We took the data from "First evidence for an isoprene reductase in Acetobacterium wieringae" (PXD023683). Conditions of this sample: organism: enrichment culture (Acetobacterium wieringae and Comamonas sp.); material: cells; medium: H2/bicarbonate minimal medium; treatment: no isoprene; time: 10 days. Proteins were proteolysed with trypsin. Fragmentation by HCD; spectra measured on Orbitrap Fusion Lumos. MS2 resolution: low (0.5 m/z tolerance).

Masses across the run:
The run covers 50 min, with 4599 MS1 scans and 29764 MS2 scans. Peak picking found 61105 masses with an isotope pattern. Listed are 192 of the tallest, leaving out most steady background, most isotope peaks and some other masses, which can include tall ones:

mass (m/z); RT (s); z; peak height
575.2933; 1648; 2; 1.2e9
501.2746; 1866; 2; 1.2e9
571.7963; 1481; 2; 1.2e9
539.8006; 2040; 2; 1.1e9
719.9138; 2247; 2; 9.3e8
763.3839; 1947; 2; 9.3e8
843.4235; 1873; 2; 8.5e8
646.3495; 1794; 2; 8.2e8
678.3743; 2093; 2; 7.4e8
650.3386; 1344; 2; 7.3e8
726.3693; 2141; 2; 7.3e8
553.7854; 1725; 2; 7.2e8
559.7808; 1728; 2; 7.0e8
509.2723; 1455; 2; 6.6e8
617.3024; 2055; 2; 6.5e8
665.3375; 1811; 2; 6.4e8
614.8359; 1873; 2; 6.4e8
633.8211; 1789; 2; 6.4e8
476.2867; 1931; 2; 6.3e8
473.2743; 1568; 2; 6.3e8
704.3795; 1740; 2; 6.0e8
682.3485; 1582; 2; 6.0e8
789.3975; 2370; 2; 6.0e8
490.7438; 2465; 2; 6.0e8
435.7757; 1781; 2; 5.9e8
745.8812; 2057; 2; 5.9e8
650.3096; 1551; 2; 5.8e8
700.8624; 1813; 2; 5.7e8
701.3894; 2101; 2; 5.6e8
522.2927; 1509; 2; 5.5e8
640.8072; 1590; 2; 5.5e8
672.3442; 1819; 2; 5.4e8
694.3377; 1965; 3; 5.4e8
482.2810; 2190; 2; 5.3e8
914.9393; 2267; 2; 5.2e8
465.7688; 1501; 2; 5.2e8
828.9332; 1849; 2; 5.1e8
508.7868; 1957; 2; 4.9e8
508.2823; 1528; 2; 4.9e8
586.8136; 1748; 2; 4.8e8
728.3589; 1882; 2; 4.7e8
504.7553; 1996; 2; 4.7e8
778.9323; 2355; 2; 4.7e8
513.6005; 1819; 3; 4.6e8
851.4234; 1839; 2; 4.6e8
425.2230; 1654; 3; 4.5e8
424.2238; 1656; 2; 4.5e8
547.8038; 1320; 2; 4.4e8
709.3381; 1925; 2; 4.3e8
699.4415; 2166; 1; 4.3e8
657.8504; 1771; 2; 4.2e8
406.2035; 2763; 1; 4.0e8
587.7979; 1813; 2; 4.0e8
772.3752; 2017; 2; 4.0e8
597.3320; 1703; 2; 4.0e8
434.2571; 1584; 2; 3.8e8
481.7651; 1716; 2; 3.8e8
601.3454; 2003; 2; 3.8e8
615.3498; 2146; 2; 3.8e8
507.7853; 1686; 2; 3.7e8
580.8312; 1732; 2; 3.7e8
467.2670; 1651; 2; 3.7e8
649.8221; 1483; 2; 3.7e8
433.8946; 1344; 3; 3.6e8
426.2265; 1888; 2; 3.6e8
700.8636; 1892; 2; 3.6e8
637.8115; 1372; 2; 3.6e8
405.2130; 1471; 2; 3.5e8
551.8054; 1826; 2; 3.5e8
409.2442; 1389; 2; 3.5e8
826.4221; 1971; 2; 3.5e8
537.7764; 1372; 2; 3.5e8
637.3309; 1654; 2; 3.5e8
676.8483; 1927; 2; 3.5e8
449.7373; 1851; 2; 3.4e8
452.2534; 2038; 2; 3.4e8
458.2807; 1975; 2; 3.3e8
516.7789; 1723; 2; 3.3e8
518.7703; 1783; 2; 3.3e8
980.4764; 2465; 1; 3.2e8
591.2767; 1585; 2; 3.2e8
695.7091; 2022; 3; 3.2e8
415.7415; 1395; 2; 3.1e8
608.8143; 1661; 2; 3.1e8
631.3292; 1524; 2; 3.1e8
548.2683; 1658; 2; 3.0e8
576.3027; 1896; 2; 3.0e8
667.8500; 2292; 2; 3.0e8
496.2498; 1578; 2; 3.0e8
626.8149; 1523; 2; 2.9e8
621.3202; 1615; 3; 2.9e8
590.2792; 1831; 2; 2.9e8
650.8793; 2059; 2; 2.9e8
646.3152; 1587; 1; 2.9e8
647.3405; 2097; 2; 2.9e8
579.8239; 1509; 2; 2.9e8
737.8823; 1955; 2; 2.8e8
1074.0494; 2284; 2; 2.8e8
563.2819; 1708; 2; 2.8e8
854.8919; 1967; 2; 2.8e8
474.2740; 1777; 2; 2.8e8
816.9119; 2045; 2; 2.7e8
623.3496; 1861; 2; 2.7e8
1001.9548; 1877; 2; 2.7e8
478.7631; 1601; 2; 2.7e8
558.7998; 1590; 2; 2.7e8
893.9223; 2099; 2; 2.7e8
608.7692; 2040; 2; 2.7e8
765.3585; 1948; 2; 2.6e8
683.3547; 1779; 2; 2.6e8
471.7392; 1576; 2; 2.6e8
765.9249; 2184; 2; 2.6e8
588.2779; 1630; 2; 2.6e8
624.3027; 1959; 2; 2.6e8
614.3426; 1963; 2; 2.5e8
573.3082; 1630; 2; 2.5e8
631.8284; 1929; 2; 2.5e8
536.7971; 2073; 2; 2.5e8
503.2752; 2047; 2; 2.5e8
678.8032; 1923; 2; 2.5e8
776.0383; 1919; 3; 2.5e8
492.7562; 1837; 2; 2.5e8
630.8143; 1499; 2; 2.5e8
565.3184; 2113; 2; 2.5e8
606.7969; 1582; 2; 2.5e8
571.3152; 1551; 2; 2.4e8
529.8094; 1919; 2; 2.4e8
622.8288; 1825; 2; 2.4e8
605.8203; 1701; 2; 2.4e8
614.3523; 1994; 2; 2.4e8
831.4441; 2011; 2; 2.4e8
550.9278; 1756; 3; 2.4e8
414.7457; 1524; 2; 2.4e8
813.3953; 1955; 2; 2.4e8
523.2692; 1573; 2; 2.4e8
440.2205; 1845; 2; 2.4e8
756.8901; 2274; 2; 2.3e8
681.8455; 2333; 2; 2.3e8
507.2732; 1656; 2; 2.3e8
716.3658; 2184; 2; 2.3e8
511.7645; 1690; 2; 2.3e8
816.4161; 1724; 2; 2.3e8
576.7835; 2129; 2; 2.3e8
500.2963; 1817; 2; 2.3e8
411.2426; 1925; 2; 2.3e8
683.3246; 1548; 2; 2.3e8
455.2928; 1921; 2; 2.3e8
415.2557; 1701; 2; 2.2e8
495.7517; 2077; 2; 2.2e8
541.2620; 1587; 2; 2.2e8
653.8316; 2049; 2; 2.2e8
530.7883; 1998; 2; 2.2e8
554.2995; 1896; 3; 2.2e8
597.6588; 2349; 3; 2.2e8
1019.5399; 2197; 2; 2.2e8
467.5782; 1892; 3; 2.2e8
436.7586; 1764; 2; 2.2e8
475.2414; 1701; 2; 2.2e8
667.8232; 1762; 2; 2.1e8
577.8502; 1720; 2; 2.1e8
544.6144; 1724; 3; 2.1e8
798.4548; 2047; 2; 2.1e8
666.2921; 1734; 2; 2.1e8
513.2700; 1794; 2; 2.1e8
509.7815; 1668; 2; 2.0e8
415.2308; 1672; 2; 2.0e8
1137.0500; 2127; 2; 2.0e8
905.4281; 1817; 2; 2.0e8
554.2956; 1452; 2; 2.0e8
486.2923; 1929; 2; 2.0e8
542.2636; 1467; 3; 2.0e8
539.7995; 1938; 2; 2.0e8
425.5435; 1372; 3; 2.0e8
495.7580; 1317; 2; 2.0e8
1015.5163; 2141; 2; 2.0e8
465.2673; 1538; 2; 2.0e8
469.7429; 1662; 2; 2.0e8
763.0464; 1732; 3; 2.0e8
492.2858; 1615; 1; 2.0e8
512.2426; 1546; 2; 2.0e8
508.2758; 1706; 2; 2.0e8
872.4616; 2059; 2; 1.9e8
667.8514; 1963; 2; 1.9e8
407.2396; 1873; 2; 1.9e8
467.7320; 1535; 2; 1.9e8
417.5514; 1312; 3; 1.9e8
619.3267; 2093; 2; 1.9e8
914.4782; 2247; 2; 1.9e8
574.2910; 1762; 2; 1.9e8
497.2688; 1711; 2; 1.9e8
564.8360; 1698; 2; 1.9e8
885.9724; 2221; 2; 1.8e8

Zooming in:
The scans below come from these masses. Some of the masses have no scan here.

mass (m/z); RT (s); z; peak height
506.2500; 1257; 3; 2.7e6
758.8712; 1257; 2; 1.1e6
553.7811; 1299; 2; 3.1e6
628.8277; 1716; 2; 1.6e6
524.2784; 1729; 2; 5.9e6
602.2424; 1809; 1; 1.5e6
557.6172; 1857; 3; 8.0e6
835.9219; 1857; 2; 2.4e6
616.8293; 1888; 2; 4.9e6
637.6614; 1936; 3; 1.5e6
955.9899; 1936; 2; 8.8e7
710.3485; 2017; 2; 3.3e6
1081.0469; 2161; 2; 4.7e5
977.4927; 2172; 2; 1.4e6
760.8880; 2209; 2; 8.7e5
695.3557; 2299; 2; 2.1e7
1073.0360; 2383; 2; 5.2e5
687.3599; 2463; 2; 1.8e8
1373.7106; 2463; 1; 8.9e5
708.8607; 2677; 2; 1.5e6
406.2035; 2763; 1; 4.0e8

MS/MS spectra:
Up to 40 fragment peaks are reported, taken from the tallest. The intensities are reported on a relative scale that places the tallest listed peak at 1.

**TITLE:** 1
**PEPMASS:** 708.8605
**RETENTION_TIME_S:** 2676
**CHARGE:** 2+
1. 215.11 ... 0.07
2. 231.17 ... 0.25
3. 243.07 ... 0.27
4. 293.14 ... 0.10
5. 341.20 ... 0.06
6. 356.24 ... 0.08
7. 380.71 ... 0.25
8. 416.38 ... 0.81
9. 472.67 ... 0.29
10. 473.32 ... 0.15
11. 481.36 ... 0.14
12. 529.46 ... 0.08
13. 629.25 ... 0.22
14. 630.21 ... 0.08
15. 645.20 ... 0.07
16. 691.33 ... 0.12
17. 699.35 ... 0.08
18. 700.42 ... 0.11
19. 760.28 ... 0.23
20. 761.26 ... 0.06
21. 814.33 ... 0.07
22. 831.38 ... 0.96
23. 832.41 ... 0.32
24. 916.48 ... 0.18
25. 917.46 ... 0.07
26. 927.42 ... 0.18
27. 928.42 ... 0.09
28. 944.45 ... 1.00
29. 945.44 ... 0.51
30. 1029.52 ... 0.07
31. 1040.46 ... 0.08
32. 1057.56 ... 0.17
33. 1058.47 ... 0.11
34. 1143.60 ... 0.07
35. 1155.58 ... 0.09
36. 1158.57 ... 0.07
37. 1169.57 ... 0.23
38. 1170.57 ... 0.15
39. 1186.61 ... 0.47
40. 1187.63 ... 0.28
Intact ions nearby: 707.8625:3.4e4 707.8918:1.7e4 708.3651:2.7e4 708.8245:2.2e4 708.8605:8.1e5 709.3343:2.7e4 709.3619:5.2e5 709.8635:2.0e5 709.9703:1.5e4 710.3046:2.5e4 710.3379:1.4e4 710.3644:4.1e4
Rank 1: (carb)-RGDGAEMAIIELV [40%]
Peak identities:
231.17,y2+
473.32,y4+
629.25,b6+
760.28,b7+
380.71,b7++
831.38,b8+
416.38,b8++
944.45,b9+
1057.56,b10+
529.46,b10++
1186.61,b11+
1143.60,y11-NH3+
814.33,b8-NH3+
927.42,b9-NH3+
1040.46,b10-NH3+
1169.57,b11-NH3+
916.48,a9+
1029.52,a10+
1158.57,a11+
630.21,b6+ 13C
761.26,b7+ 13C
832.41,b8+ 13C
928.42,b9-NH3+ 13C
945.44,b9+ 13C
1058.47,b10+ 13C
1170.57,b11-NH3+ 13C
1187.63,b11+ 13C

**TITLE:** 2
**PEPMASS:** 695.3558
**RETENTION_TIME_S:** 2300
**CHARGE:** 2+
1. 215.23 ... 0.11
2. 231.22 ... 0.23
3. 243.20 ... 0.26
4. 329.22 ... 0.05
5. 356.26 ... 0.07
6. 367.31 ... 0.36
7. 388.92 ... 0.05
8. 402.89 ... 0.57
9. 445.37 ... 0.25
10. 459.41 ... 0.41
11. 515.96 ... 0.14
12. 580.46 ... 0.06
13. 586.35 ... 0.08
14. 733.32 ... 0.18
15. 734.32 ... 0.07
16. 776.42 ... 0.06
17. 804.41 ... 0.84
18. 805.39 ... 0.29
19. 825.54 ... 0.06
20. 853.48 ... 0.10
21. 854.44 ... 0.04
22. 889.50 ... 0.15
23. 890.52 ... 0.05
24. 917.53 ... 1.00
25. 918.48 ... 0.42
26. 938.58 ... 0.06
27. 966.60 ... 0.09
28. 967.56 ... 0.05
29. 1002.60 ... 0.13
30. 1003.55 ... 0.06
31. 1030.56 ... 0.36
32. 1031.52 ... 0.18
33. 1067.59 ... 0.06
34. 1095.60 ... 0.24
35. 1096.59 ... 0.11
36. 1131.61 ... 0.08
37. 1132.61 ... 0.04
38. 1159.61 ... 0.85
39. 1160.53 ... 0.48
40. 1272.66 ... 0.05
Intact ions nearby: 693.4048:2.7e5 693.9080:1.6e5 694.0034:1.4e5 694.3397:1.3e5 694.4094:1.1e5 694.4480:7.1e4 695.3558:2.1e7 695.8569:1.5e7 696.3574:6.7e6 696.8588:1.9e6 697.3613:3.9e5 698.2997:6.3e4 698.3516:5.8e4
Rank 1: RGDGAEM(ox)AIIELV [98%]
Peak identities:
231.22,y2+
329.22,b3+
733.32,b7+
367.31,b7++
402.89,b8++
917.53,b9+
459.41,b9++
1030.56,b10+
515.96,b10++
1159.61,b11+
580.46,b11++
1272.66,b12+
776.42,a8+
889.50,a9+
1002.60,a10+
1131.61,a11+
804.41,b8+ or y7+
734.32,b7+ 13C
918.48,b9+ 13C
1031.52,b10+ 13C
1160.53,b11+ 13C

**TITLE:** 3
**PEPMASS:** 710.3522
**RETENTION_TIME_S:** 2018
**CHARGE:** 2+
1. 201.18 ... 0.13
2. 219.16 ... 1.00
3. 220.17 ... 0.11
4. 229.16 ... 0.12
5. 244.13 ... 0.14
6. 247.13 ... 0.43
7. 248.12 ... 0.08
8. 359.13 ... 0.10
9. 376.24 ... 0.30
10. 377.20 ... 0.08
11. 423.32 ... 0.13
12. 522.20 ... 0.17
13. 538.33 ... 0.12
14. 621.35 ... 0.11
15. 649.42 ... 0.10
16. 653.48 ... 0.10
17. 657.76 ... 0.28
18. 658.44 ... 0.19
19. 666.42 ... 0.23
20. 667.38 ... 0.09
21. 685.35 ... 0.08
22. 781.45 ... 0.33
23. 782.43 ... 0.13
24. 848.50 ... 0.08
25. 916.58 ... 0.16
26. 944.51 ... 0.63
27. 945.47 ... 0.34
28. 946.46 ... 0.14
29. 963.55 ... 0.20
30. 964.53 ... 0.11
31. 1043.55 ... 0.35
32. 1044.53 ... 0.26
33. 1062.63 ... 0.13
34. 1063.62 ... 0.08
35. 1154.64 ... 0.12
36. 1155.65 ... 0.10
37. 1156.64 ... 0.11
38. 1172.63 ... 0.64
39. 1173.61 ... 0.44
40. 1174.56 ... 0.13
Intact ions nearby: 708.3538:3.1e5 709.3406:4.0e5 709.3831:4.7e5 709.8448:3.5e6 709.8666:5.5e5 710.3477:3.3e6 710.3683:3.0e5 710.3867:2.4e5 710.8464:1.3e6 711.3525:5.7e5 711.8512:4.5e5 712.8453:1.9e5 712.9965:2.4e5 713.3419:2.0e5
Rank 1: FVEVYDQDYLK picked at isotope +1 [90%]
Peak identities:
423.32,y3+
538.33,y4+
666.42,y5+
781.45,y6+
944.51,y7+
1043.55,y8+
1172.63,y9+
247.13,b2+
376.24,b3+
649.42,y5-NH3+
1154.64,y9-H2O+
229.16,b2-H2O+
219.16,a2+
377.20,b3+ 13C
667.38,y5+ 13C
782.43,y6+ 13C
945.47,y7+ 13C
1044.53,y8+ 13C
1155.65,y9-H2O+ 13C
1173.61,y9+ 13C

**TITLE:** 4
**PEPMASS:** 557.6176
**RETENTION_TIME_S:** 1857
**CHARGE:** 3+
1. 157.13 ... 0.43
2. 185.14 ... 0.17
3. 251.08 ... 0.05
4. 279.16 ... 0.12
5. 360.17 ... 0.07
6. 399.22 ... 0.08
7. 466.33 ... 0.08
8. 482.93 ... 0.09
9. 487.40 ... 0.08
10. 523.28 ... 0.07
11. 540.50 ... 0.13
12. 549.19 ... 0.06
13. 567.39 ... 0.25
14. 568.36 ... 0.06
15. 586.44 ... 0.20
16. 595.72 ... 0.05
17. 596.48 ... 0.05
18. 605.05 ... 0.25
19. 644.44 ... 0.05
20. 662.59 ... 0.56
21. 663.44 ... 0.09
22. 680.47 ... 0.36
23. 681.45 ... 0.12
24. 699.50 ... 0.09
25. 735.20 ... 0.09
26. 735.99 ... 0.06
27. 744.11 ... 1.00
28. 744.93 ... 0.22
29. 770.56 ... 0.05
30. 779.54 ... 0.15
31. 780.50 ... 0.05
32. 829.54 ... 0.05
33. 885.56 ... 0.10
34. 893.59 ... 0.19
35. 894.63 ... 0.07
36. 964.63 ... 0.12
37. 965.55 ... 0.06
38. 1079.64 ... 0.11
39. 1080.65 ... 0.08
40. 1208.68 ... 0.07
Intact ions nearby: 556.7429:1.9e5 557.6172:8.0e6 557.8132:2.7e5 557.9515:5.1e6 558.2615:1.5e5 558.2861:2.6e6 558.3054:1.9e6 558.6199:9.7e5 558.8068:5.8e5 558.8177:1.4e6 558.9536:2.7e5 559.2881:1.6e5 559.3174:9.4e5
Rank 1: ALYDEDANVLTYRK [99%]
Peak identities:
466.33,y3+
567.39,y4+
680.47,y5+
779.54,y6+
893.59,y7+
964.63,y8+
482.93,y8++
1079.64,y9+
540.50,y9++
1208.68,y10+
605.05,y10++
662.59,y11++
744.11,y12++
185.14,b2+
487.40,b9-H2O++
157.13,a2+
568.36,y4+ 13C
681.45,y5+ 13C
780.50,y6+ 13C
894.63,y7+ 13C
965.55,y8+ 13C
1080.65,y9+ 13C

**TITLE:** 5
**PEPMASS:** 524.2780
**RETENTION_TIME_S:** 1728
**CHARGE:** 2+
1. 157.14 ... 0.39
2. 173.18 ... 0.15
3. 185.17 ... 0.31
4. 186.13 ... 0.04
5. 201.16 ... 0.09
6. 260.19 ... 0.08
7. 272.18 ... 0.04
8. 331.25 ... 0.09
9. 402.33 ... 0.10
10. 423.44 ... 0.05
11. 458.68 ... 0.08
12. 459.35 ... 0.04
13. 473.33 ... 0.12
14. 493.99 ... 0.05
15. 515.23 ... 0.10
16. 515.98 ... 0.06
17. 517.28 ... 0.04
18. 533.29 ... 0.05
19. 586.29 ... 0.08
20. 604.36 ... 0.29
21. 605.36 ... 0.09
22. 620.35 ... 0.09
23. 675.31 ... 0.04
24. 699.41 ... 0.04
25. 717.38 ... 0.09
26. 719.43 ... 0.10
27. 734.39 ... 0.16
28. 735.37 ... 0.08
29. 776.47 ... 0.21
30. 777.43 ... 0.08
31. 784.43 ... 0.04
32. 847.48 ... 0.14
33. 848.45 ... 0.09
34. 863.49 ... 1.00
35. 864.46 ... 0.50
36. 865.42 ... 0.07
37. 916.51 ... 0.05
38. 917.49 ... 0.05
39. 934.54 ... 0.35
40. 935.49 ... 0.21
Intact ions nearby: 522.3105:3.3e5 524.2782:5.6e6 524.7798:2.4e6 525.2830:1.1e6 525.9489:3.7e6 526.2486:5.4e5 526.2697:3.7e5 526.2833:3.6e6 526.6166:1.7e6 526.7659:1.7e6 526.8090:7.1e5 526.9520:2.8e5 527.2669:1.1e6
Rank 1: LASGDMAAAIK [99%]
Peak identities:
260.19,y2+
331.25,y3+
402.33,y4+
473.33,y5+
604.36,y6+
719.43,y7+
776.47,y8+
863.49,y9+
934.54,y10+
185.17,b2+
272.18,b3+
717.38,b8+
423.44,y9-H2O++
916.51,y10-H2O+
699.41,b8-H2O+
157.14,a2+
515.23,parent-H2O++
605.36,y6+ 13C
777.43,y8+ 13C
864.46,y9+ 13C
935.49,y10+ 13C

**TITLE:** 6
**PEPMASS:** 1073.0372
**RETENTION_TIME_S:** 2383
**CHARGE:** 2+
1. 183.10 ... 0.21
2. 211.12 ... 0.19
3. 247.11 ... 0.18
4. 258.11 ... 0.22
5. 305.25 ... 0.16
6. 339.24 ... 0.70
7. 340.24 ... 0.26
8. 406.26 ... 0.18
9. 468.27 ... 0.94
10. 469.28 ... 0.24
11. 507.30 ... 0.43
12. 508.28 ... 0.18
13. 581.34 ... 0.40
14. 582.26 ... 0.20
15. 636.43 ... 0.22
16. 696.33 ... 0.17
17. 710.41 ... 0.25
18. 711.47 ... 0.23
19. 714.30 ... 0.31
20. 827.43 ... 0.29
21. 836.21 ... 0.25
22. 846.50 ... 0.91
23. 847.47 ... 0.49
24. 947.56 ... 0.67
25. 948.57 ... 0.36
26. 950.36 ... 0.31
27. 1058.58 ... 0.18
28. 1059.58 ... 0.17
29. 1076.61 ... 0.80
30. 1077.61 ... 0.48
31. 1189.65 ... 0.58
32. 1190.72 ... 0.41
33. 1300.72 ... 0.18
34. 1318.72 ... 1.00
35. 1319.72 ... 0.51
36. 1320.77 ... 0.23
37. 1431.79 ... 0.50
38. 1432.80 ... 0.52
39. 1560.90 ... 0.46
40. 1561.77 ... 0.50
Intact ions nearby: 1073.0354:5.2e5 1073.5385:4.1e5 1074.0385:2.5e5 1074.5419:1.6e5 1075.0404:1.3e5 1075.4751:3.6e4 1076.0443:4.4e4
Rank 1: DMPLQEIEIETPLETTTGK [99%]
Peak identities:
305.25,y3+
406.26,y4+
507.30,y5+
636.43,y6+
846.50,y8+
947.56,y9+
1076.61,y10+
1189.65,y11+
1318.72,y12+
1431.79,y13+
1560.90,y14+
950.36,y17++
247.11,b2+
714.30,b6+
827.43,b7+
1058.58,y10-H2O+
1300.72,y12-H2O+
836.21,y15-H2O++
696.33,b6-H2O+
508.28,y5+ 13C
847.47,y8+ 13C
948.57,y9+ 13C
1077.61,y10+ 13C
1190.72,y11+ 13C
1319.72,y12+ 13C
1432.80,y13+ 13C
1561.77,y14+ 13C

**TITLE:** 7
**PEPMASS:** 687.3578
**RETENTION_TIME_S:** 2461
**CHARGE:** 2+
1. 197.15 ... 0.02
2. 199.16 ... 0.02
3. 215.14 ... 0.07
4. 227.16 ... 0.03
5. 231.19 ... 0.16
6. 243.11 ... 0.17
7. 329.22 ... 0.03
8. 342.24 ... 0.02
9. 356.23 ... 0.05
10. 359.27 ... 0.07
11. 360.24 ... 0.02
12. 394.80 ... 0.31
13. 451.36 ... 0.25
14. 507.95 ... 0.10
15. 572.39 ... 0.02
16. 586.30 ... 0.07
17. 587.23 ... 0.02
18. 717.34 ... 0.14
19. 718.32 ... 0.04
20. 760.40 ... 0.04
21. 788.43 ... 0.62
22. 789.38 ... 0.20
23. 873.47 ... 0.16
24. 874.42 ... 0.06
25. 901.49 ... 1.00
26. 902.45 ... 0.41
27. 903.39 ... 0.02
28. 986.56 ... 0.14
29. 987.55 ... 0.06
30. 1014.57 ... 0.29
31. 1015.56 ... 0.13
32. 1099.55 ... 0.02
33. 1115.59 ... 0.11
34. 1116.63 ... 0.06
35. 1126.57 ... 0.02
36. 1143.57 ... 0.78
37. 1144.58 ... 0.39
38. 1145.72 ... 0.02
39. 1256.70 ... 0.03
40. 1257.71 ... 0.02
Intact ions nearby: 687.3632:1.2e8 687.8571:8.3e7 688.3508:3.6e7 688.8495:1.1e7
Against scan 2, this peptide measures about 16.00 Da lighter. The peaks in common include scan 2's b3+ and y2+. Moved by the same mass, divided by the ion's charge: scan 2's b7+ to 717.34, b7++ to 359.27, b8++ to 394.80, b9+ to 901.49, b9++ to 451.36.
Rank 1: RGDGAEMAIIELV [98%]
Peak identities:
231.19,y2+
360.24,y3+
788.43,y7+
329.22,b3+
586.30,b6+
717.34,b7+
359.27,b7++
394.80,b8++
901.49,b9+
451.36,b9++
1014.57,b10+
507.95,b10++
1143.57,b11+
572.39,b11++
1256.70,b12+
342.24,y3-H2O+
197.15,b2-NH3+
1126.57,b11-NH3+
760.40,a8+
873.47,a9+
986.56,a10+
1115.59,a11+
587.23,b6+ 13C
718.32,b7+ 13C
789.38,y7+ 13C
902.45,b9+ 13C
1015.56,b10+ 13C
1144.58,b11+ 13C
1257.71,b12+ 13C

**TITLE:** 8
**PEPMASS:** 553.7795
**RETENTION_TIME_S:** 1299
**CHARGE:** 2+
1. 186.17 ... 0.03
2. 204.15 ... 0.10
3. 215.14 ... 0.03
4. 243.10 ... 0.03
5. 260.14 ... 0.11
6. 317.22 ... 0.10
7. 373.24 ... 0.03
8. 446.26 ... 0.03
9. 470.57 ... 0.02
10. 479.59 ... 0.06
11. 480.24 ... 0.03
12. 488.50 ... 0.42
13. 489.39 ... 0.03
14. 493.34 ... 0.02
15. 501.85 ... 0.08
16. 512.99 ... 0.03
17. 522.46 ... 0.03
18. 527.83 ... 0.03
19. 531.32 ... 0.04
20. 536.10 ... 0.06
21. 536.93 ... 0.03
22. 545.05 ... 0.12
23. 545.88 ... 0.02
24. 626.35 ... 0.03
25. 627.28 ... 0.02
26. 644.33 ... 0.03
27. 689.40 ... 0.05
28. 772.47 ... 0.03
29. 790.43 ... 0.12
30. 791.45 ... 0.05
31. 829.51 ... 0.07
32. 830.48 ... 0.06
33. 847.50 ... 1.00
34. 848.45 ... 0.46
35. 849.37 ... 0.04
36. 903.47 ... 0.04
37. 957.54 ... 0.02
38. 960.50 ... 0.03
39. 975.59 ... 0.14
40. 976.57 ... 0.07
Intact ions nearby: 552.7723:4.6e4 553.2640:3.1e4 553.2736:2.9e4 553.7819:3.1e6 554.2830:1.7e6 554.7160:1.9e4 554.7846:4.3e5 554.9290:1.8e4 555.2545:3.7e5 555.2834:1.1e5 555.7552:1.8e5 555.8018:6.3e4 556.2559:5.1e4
Rank 1: MKGTNEELGK [99%]
Peak identities:
204.15,y2+
446.26,y4+
689.40,y6+
847.50,y8+
975.59,y9+
488.50,y9++
260.14,b2+
903.47,b8+
960.50,b9+
186.17,y2-H2O+
829.51,y8-H2O+
957.54,y9-H2O+
243.10,b2-NH3+
644.33,b6-NH3+
317.22,b3+ or y3+
790.43,y7+ or b7+
545.05,parent-H2O++
848.45,y8+ 13C
976.57,y9+ 13C

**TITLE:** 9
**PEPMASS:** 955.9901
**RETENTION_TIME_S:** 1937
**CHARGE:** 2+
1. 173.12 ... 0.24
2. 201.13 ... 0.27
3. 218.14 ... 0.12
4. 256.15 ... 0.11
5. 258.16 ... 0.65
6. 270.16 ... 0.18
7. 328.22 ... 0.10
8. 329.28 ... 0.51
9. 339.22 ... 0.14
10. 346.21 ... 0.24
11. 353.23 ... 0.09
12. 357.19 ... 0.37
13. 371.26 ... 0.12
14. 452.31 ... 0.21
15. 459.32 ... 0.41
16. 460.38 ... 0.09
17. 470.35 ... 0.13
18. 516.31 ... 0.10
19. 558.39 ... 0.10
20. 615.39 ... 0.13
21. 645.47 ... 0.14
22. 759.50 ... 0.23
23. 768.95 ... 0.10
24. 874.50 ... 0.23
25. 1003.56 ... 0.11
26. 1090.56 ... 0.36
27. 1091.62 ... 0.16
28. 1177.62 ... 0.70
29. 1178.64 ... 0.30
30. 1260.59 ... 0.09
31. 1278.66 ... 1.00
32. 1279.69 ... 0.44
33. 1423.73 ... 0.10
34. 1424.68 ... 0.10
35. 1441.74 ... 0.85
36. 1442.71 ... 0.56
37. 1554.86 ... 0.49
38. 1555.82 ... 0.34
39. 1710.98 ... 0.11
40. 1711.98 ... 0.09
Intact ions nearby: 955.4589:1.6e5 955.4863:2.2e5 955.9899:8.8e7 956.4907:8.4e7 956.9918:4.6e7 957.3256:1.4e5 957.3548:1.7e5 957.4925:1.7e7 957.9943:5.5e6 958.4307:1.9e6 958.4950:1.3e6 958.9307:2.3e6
Rank 1: TVGVLYTSSEDNSVIQAK [99%]
Peak identities:
218.14,y2+
346.21,y3+
459.32,y4+
558.39,y5+
645.47,y6+
759.50,y7+
874.50,y8+
1003.56,y9+
1090.56,y10+
1177.62,y11+
1278.66,y12+
1441.74,y13+
1554.86,y14+
1710.98,y16+
201.13,b2+
258.16,b3+
357.19,b4+
470.35,b5+
328.22,y3-H2O+
1260.59,y12-H2O+
1423.73,y13-H2O+
1424.68,y13-NH3+
768.95,y14-H2O++
339.22,b4-H2O+
452.31,b5-H2O+
615.39,b6-H2O+
173.12,a2+
329.28,a4+
460.38,y4+ 13C
1091.62,y10+ 13C
1178.64,y11+ 13C
1279.69,y12+ 13C
1442.71,y13+ 13C
1555.82,y14+ 13C
1711.98,y16+ 13C

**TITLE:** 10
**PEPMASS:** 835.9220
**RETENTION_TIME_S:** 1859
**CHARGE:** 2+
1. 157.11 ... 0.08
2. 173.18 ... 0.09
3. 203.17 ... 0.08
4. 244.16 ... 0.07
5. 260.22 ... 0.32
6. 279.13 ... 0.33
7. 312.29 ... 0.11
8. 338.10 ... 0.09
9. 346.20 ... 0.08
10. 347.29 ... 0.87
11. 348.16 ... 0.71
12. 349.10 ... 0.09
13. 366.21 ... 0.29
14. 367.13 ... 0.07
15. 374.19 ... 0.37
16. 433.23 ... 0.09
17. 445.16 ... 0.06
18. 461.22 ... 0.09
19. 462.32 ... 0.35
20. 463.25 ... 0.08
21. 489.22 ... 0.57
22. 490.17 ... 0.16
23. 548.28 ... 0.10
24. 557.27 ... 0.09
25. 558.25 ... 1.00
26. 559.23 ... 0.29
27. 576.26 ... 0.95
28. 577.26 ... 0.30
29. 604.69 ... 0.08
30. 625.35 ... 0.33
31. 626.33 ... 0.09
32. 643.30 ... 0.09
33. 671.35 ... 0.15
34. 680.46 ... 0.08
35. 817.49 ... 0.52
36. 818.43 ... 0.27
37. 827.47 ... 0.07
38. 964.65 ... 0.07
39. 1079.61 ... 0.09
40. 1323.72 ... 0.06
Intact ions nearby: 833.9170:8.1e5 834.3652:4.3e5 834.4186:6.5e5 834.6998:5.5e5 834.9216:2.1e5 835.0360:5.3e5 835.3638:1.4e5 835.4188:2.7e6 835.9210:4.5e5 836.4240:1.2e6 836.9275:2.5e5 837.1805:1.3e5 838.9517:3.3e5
The same neutral mass as scan 4, in a different charge state and at about the same time. The peaks in common include scan 4's y5+, y8+, y9+ and y10++.
Rank 1: ALYDEDANVLTYRK [90%]
Peak identities:
680.46,y5+
964.65,y8+
1079.61,y9+
604.69,y10++
1323.72,y11+
445.16,b4-H2O+
157.11,a2+

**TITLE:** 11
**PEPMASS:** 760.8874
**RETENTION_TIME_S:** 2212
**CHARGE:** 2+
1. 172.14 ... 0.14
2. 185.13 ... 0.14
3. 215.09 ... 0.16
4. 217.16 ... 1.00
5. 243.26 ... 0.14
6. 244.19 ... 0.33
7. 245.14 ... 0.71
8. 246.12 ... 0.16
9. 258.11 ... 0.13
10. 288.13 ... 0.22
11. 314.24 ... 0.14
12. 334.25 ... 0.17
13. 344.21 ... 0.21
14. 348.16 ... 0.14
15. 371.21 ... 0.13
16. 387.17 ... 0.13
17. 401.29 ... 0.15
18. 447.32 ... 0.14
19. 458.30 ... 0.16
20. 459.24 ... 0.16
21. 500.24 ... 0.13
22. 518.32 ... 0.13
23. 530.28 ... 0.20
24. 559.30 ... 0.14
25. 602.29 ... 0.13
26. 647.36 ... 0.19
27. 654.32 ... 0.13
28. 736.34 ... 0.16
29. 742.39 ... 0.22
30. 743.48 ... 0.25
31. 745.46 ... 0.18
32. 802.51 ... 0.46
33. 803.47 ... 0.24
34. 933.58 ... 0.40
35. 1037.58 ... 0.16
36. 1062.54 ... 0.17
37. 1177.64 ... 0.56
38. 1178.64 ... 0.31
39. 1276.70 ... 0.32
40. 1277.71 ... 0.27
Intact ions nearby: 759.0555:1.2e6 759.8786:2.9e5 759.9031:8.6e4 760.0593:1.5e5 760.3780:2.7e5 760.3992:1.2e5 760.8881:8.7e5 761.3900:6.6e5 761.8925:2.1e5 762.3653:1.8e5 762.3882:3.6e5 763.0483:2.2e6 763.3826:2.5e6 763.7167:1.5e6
Rank 1: MLVDEMGSLSTLPK [99%]
Peak identities:
244.19,y2+
458.30,y4+
745.46,y7+
802.51,y8+
933.58,y9+
1062.54,y10+
1177.64,y11+
1276.70,y12+
245.14,b2+
344.21,b3+
459.24,b4+
217.16,a2+
803.47,y8+ 13C
1178.64,y11+ 13C

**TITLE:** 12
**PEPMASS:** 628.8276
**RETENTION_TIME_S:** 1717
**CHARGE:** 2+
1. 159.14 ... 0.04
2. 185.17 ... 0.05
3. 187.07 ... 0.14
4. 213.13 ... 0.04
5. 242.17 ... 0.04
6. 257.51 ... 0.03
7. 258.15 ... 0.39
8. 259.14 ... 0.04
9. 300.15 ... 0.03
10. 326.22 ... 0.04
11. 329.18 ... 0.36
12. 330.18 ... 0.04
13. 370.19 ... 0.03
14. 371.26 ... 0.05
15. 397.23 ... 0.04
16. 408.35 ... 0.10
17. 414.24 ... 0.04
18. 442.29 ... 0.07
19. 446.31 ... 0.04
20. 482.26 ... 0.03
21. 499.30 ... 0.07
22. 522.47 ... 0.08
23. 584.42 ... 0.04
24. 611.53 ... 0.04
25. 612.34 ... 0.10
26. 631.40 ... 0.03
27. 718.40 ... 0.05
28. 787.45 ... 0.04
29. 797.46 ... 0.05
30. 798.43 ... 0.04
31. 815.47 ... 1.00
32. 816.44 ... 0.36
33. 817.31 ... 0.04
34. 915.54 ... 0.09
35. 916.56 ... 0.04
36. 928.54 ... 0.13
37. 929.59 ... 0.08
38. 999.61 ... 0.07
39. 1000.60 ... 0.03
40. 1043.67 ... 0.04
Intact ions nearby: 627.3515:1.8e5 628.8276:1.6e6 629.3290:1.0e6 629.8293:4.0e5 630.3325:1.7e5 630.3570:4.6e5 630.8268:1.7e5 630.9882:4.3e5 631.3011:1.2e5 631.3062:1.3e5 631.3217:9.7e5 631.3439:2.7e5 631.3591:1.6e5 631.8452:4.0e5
Rank 1: DAAALPSGQELGK [99%]
Peak identities:
446.31,y4+
631.40,y6+
718.40,y7+
815.47,y8+
408.35,y8++
928.54,y9+
999.61,y10+
187.07,b2+
258.15,b3+
329.18,b4+
442.29,b5+
300.15,y3-NH3+
797.46,y8-H2O+
159.14,a2+
414.24,a5+
816.44,y8+ 13C
929.59,y9+ 13C
1000.60,y10+ 13C

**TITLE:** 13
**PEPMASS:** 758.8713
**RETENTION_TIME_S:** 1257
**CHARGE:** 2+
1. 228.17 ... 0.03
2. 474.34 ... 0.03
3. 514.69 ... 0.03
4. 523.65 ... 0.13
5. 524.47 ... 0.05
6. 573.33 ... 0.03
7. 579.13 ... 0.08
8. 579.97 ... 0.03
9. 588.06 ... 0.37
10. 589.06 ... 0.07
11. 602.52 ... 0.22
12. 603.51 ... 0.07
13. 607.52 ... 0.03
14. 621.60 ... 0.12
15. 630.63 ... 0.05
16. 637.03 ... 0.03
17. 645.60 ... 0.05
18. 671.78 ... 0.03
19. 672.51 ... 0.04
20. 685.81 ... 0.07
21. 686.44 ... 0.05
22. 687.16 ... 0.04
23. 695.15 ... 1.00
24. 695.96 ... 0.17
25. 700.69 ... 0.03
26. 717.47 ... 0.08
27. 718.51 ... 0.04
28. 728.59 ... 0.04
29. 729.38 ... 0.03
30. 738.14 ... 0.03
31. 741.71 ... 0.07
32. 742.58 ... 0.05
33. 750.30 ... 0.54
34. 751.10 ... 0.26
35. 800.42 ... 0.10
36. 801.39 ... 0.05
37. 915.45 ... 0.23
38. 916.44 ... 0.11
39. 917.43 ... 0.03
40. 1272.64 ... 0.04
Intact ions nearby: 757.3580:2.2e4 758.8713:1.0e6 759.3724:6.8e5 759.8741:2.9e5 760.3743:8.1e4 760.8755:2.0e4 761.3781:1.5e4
Rank 1: VQDEGRDDGLREK [99%]
Peak identities:
602.52,y5+
717.47,y6+
523.65,y9++
588.06,y10++
645.60,y11++
228.17,b2+
800.42,b7+
915.45,b8+
621.60,b11++
1272.64,y11-NH3+
750.30,parent-H2O++
603.51,y5+ 13C
718.51,y6+ 13C
801.39,b7+ 13C
916.44,b8+ 13C

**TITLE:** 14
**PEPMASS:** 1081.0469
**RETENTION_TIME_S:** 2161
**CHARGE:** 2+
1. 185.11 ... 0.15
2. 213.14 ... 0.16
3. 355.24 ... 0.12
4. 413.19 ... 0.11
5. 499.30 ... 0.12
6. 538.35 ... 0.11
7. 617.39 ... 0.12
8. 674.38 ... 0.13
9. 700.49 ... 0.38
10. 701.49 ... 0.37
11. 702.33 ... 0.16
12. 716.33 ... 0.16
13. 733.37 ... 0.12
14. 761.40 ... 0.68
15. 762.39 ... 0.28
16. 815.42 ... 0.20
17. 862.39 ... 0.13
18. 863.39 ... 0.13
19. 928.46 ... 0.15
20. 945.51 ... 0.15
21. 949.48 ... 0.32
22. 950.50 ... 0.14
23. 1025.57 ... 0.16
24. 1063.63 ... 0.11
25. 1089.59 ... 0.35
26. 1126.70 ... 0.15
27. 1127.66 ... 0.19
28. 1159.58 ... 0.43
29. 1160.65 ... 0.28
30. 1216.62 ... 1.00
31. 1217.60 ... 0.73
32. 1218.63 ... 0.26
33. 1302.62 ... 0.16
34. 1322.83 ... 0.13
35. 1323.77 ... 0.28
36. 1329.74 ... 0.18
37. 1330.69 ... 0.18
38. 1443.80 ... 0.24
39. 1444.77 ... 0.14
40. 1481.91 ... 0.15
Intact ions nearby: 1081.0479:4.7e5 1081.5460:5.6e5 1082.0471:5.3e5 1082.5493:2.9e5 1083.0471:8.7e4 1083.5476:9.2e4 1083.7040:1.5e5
Rank 1: VLVENYNIGPISTPEADMAK [90%]
Peak identities:
761.40,y7+
862.39,y8+
949.48,y9+
1159.58,y11+
1216.62,y12+
1329.74,y13+
1443.80,y14+
213.14,b2+
945.51,b8+
538.35,b5-NH3+
700.49,b6-H2O+
815.42,b7-NH3+
928.46,b8-NH3+
185.11,a2+
762.39,y7+ 13C
950.50,y9+ 13C
1160.65,y11+ 13C
1217.60,y12+ 13C
1330.69,y13+ 13C
1444.77,y14+ 13C

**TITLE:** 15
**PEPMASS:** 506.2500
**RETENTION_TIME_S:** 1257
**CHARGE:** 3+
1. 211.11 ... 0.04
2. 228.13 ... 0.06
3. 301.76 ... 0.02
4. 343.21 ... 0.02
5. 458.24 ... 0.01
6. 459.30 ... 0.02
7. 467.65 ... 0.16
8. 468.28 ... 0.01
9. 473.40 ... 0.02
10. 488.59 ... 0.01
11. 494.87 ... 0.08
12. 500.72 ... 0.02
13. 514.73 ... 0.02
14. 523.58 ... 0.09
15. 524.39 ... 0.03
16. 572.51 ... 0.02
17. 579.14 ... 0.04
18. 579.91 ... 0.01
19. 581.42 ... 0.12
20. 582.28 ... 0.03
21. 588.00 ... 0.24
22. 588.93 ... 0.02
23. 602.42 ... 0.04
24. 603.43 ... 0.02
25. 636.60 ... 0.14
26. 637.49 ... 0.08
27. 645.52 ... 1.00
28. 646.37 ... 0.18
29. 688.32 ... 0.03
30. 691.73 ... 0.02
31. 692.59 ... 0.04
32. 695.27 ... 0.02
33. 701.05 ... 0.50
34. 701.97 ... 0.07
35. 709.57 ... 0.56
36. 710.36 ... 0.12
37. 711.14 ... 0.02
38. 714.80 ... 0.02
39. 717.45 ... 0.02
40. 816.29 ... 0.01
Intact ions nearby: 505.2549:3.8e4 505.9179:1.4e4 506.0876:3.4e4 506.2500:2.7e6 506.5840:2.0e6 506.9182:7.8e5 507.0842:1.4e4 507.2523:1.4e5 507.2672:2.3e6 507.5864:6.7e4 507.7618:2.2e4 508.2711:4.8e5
The same neutral mass as scan 13, at another charge and at about the same time. The peaks in common include scan 13's b2+, y5+, y9++, y10++ and y11++.
Rank 1: VQDEGRDDGLREK [99%]
Peak identities:
602.42,y5+
494.87,y8++
523.58,y9++
588.00,y10++
645.52,y11++
709.57,y12++
473.40,y12+++
228.13,b2+
211.11,b2-NH3+
636.60,y11-H2O++ or y11-NH3++
603.43,y5+ 13C

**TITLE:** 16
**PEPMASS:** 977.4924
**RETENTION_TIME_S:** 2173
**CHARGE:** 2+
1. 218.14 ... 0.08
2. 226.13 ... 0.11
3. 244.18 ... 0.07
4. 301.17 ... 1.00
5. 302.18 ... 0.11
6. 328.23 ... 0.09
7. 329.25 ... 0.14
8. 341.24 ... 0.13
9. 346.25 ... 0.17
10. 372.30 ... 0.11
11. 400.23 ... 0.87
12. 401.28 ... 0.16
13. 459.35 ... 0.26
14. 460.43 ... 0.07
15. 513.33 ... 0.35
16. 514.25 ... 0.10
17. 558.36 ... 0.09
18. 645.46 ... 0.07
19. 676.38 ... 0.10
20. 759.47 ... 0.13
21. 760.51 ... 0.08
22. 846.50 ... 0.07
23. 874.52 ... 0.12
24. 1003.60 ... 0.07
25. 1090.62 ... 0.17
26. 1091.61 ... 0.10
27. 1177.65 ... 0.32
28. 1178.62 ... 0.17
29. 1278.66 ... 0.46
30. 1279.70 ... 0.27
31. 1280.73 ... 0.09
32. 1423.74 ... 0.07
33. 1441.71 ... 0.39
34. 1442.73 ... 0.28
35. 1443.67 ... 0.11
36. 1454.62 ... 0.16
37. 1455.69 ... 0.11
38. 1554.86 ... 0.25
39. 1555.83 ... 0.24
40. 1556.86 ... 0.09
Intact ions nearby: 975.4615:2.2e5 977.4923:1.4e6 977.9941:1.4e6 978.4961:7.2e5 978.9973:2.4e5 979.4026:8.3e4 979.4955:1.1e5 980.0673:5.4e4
Relative to scan 9, the neutral mass is about 43.00 Da heavier. The peaks in common include scan 9's y6+, y8+, y9+, y10+, y11+, y12+, y13+ and y14+. Shifted by that mass: scan 9's b2+ to 244.18, b3+ to 301.17, b4+ to 400.23, b5+ to 513.33.
Rank 1: (carb)-TVGVLYTSSEDNSVIQAK [90%]
Peak identities:
218.14,y2+
346.25,y3+
459.35,y4+
558.36,y5+
645.46,y6+
874.52,y8+
1003.60,y9+
1090.62,y10+
1177.65,y11+
1278.66,y12+
1441.71,y13+
1554.86,y14+
244.18,b2+
301.17,b3+
400.23,b4+
513.33,b5+
676.38,b6+
328.23,y3-H2O+
329.25,y3-NH3+
1423.74,y13-H2O+
226.13,b2-H2O+
846.50,b8-H2O+
372.30,a4+
759.47,y7+ or b7-H2O+
401.28,b4+ 13C
460.43,y4+ 13C
514.25,b5+ 13C
1091.61,y10+ 13C
1178.62,y11+ 13C
1279.70,y12+ 13C
1442.73,y13+ 13C
1555.83,y14+ 13C

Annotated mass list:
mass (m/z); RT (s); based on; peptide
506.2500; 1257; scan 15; VQDEGRDDGLREK
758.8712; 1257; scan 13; VQDEGRDDGLREK
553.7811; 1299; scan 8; MKGTNEELGK
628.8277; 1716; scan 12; DAAALPSGQELGK
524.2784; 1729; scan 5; LASGDMAAAIK
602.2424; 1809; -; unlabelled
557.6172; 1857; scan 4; ALYDEDANVLTYRK
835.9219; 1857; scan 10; ALYDEDANVLTYRK
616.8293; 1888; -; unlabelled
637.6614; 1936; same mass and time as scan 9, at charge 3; TVGVLYTSSEDNSVIQAK
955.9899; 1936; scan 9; TVGVLYTSSEDNSVIQAK
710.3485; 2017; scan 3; FVEVYDQDYLK picked at isotope +1
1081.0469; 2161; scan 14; VLVENYNIGPISTPEADMAK
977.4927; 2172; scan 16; (carb)-TVGVLYTSSEDNSVIQAK
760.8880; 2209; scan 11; MLVDEMGSLSTLPK
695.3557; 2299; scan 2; RGDGAEM(ox)AIIELV
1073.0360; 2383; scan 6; DMPLQEIEIETPLETTTGK
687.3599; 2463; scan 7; RGDGAEMAIIELV
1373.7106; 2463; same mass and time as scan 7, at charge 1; RGDGAEMAIIELV
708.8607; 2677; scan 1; (carb)-RGDGAEMAIIELV (only a guess)
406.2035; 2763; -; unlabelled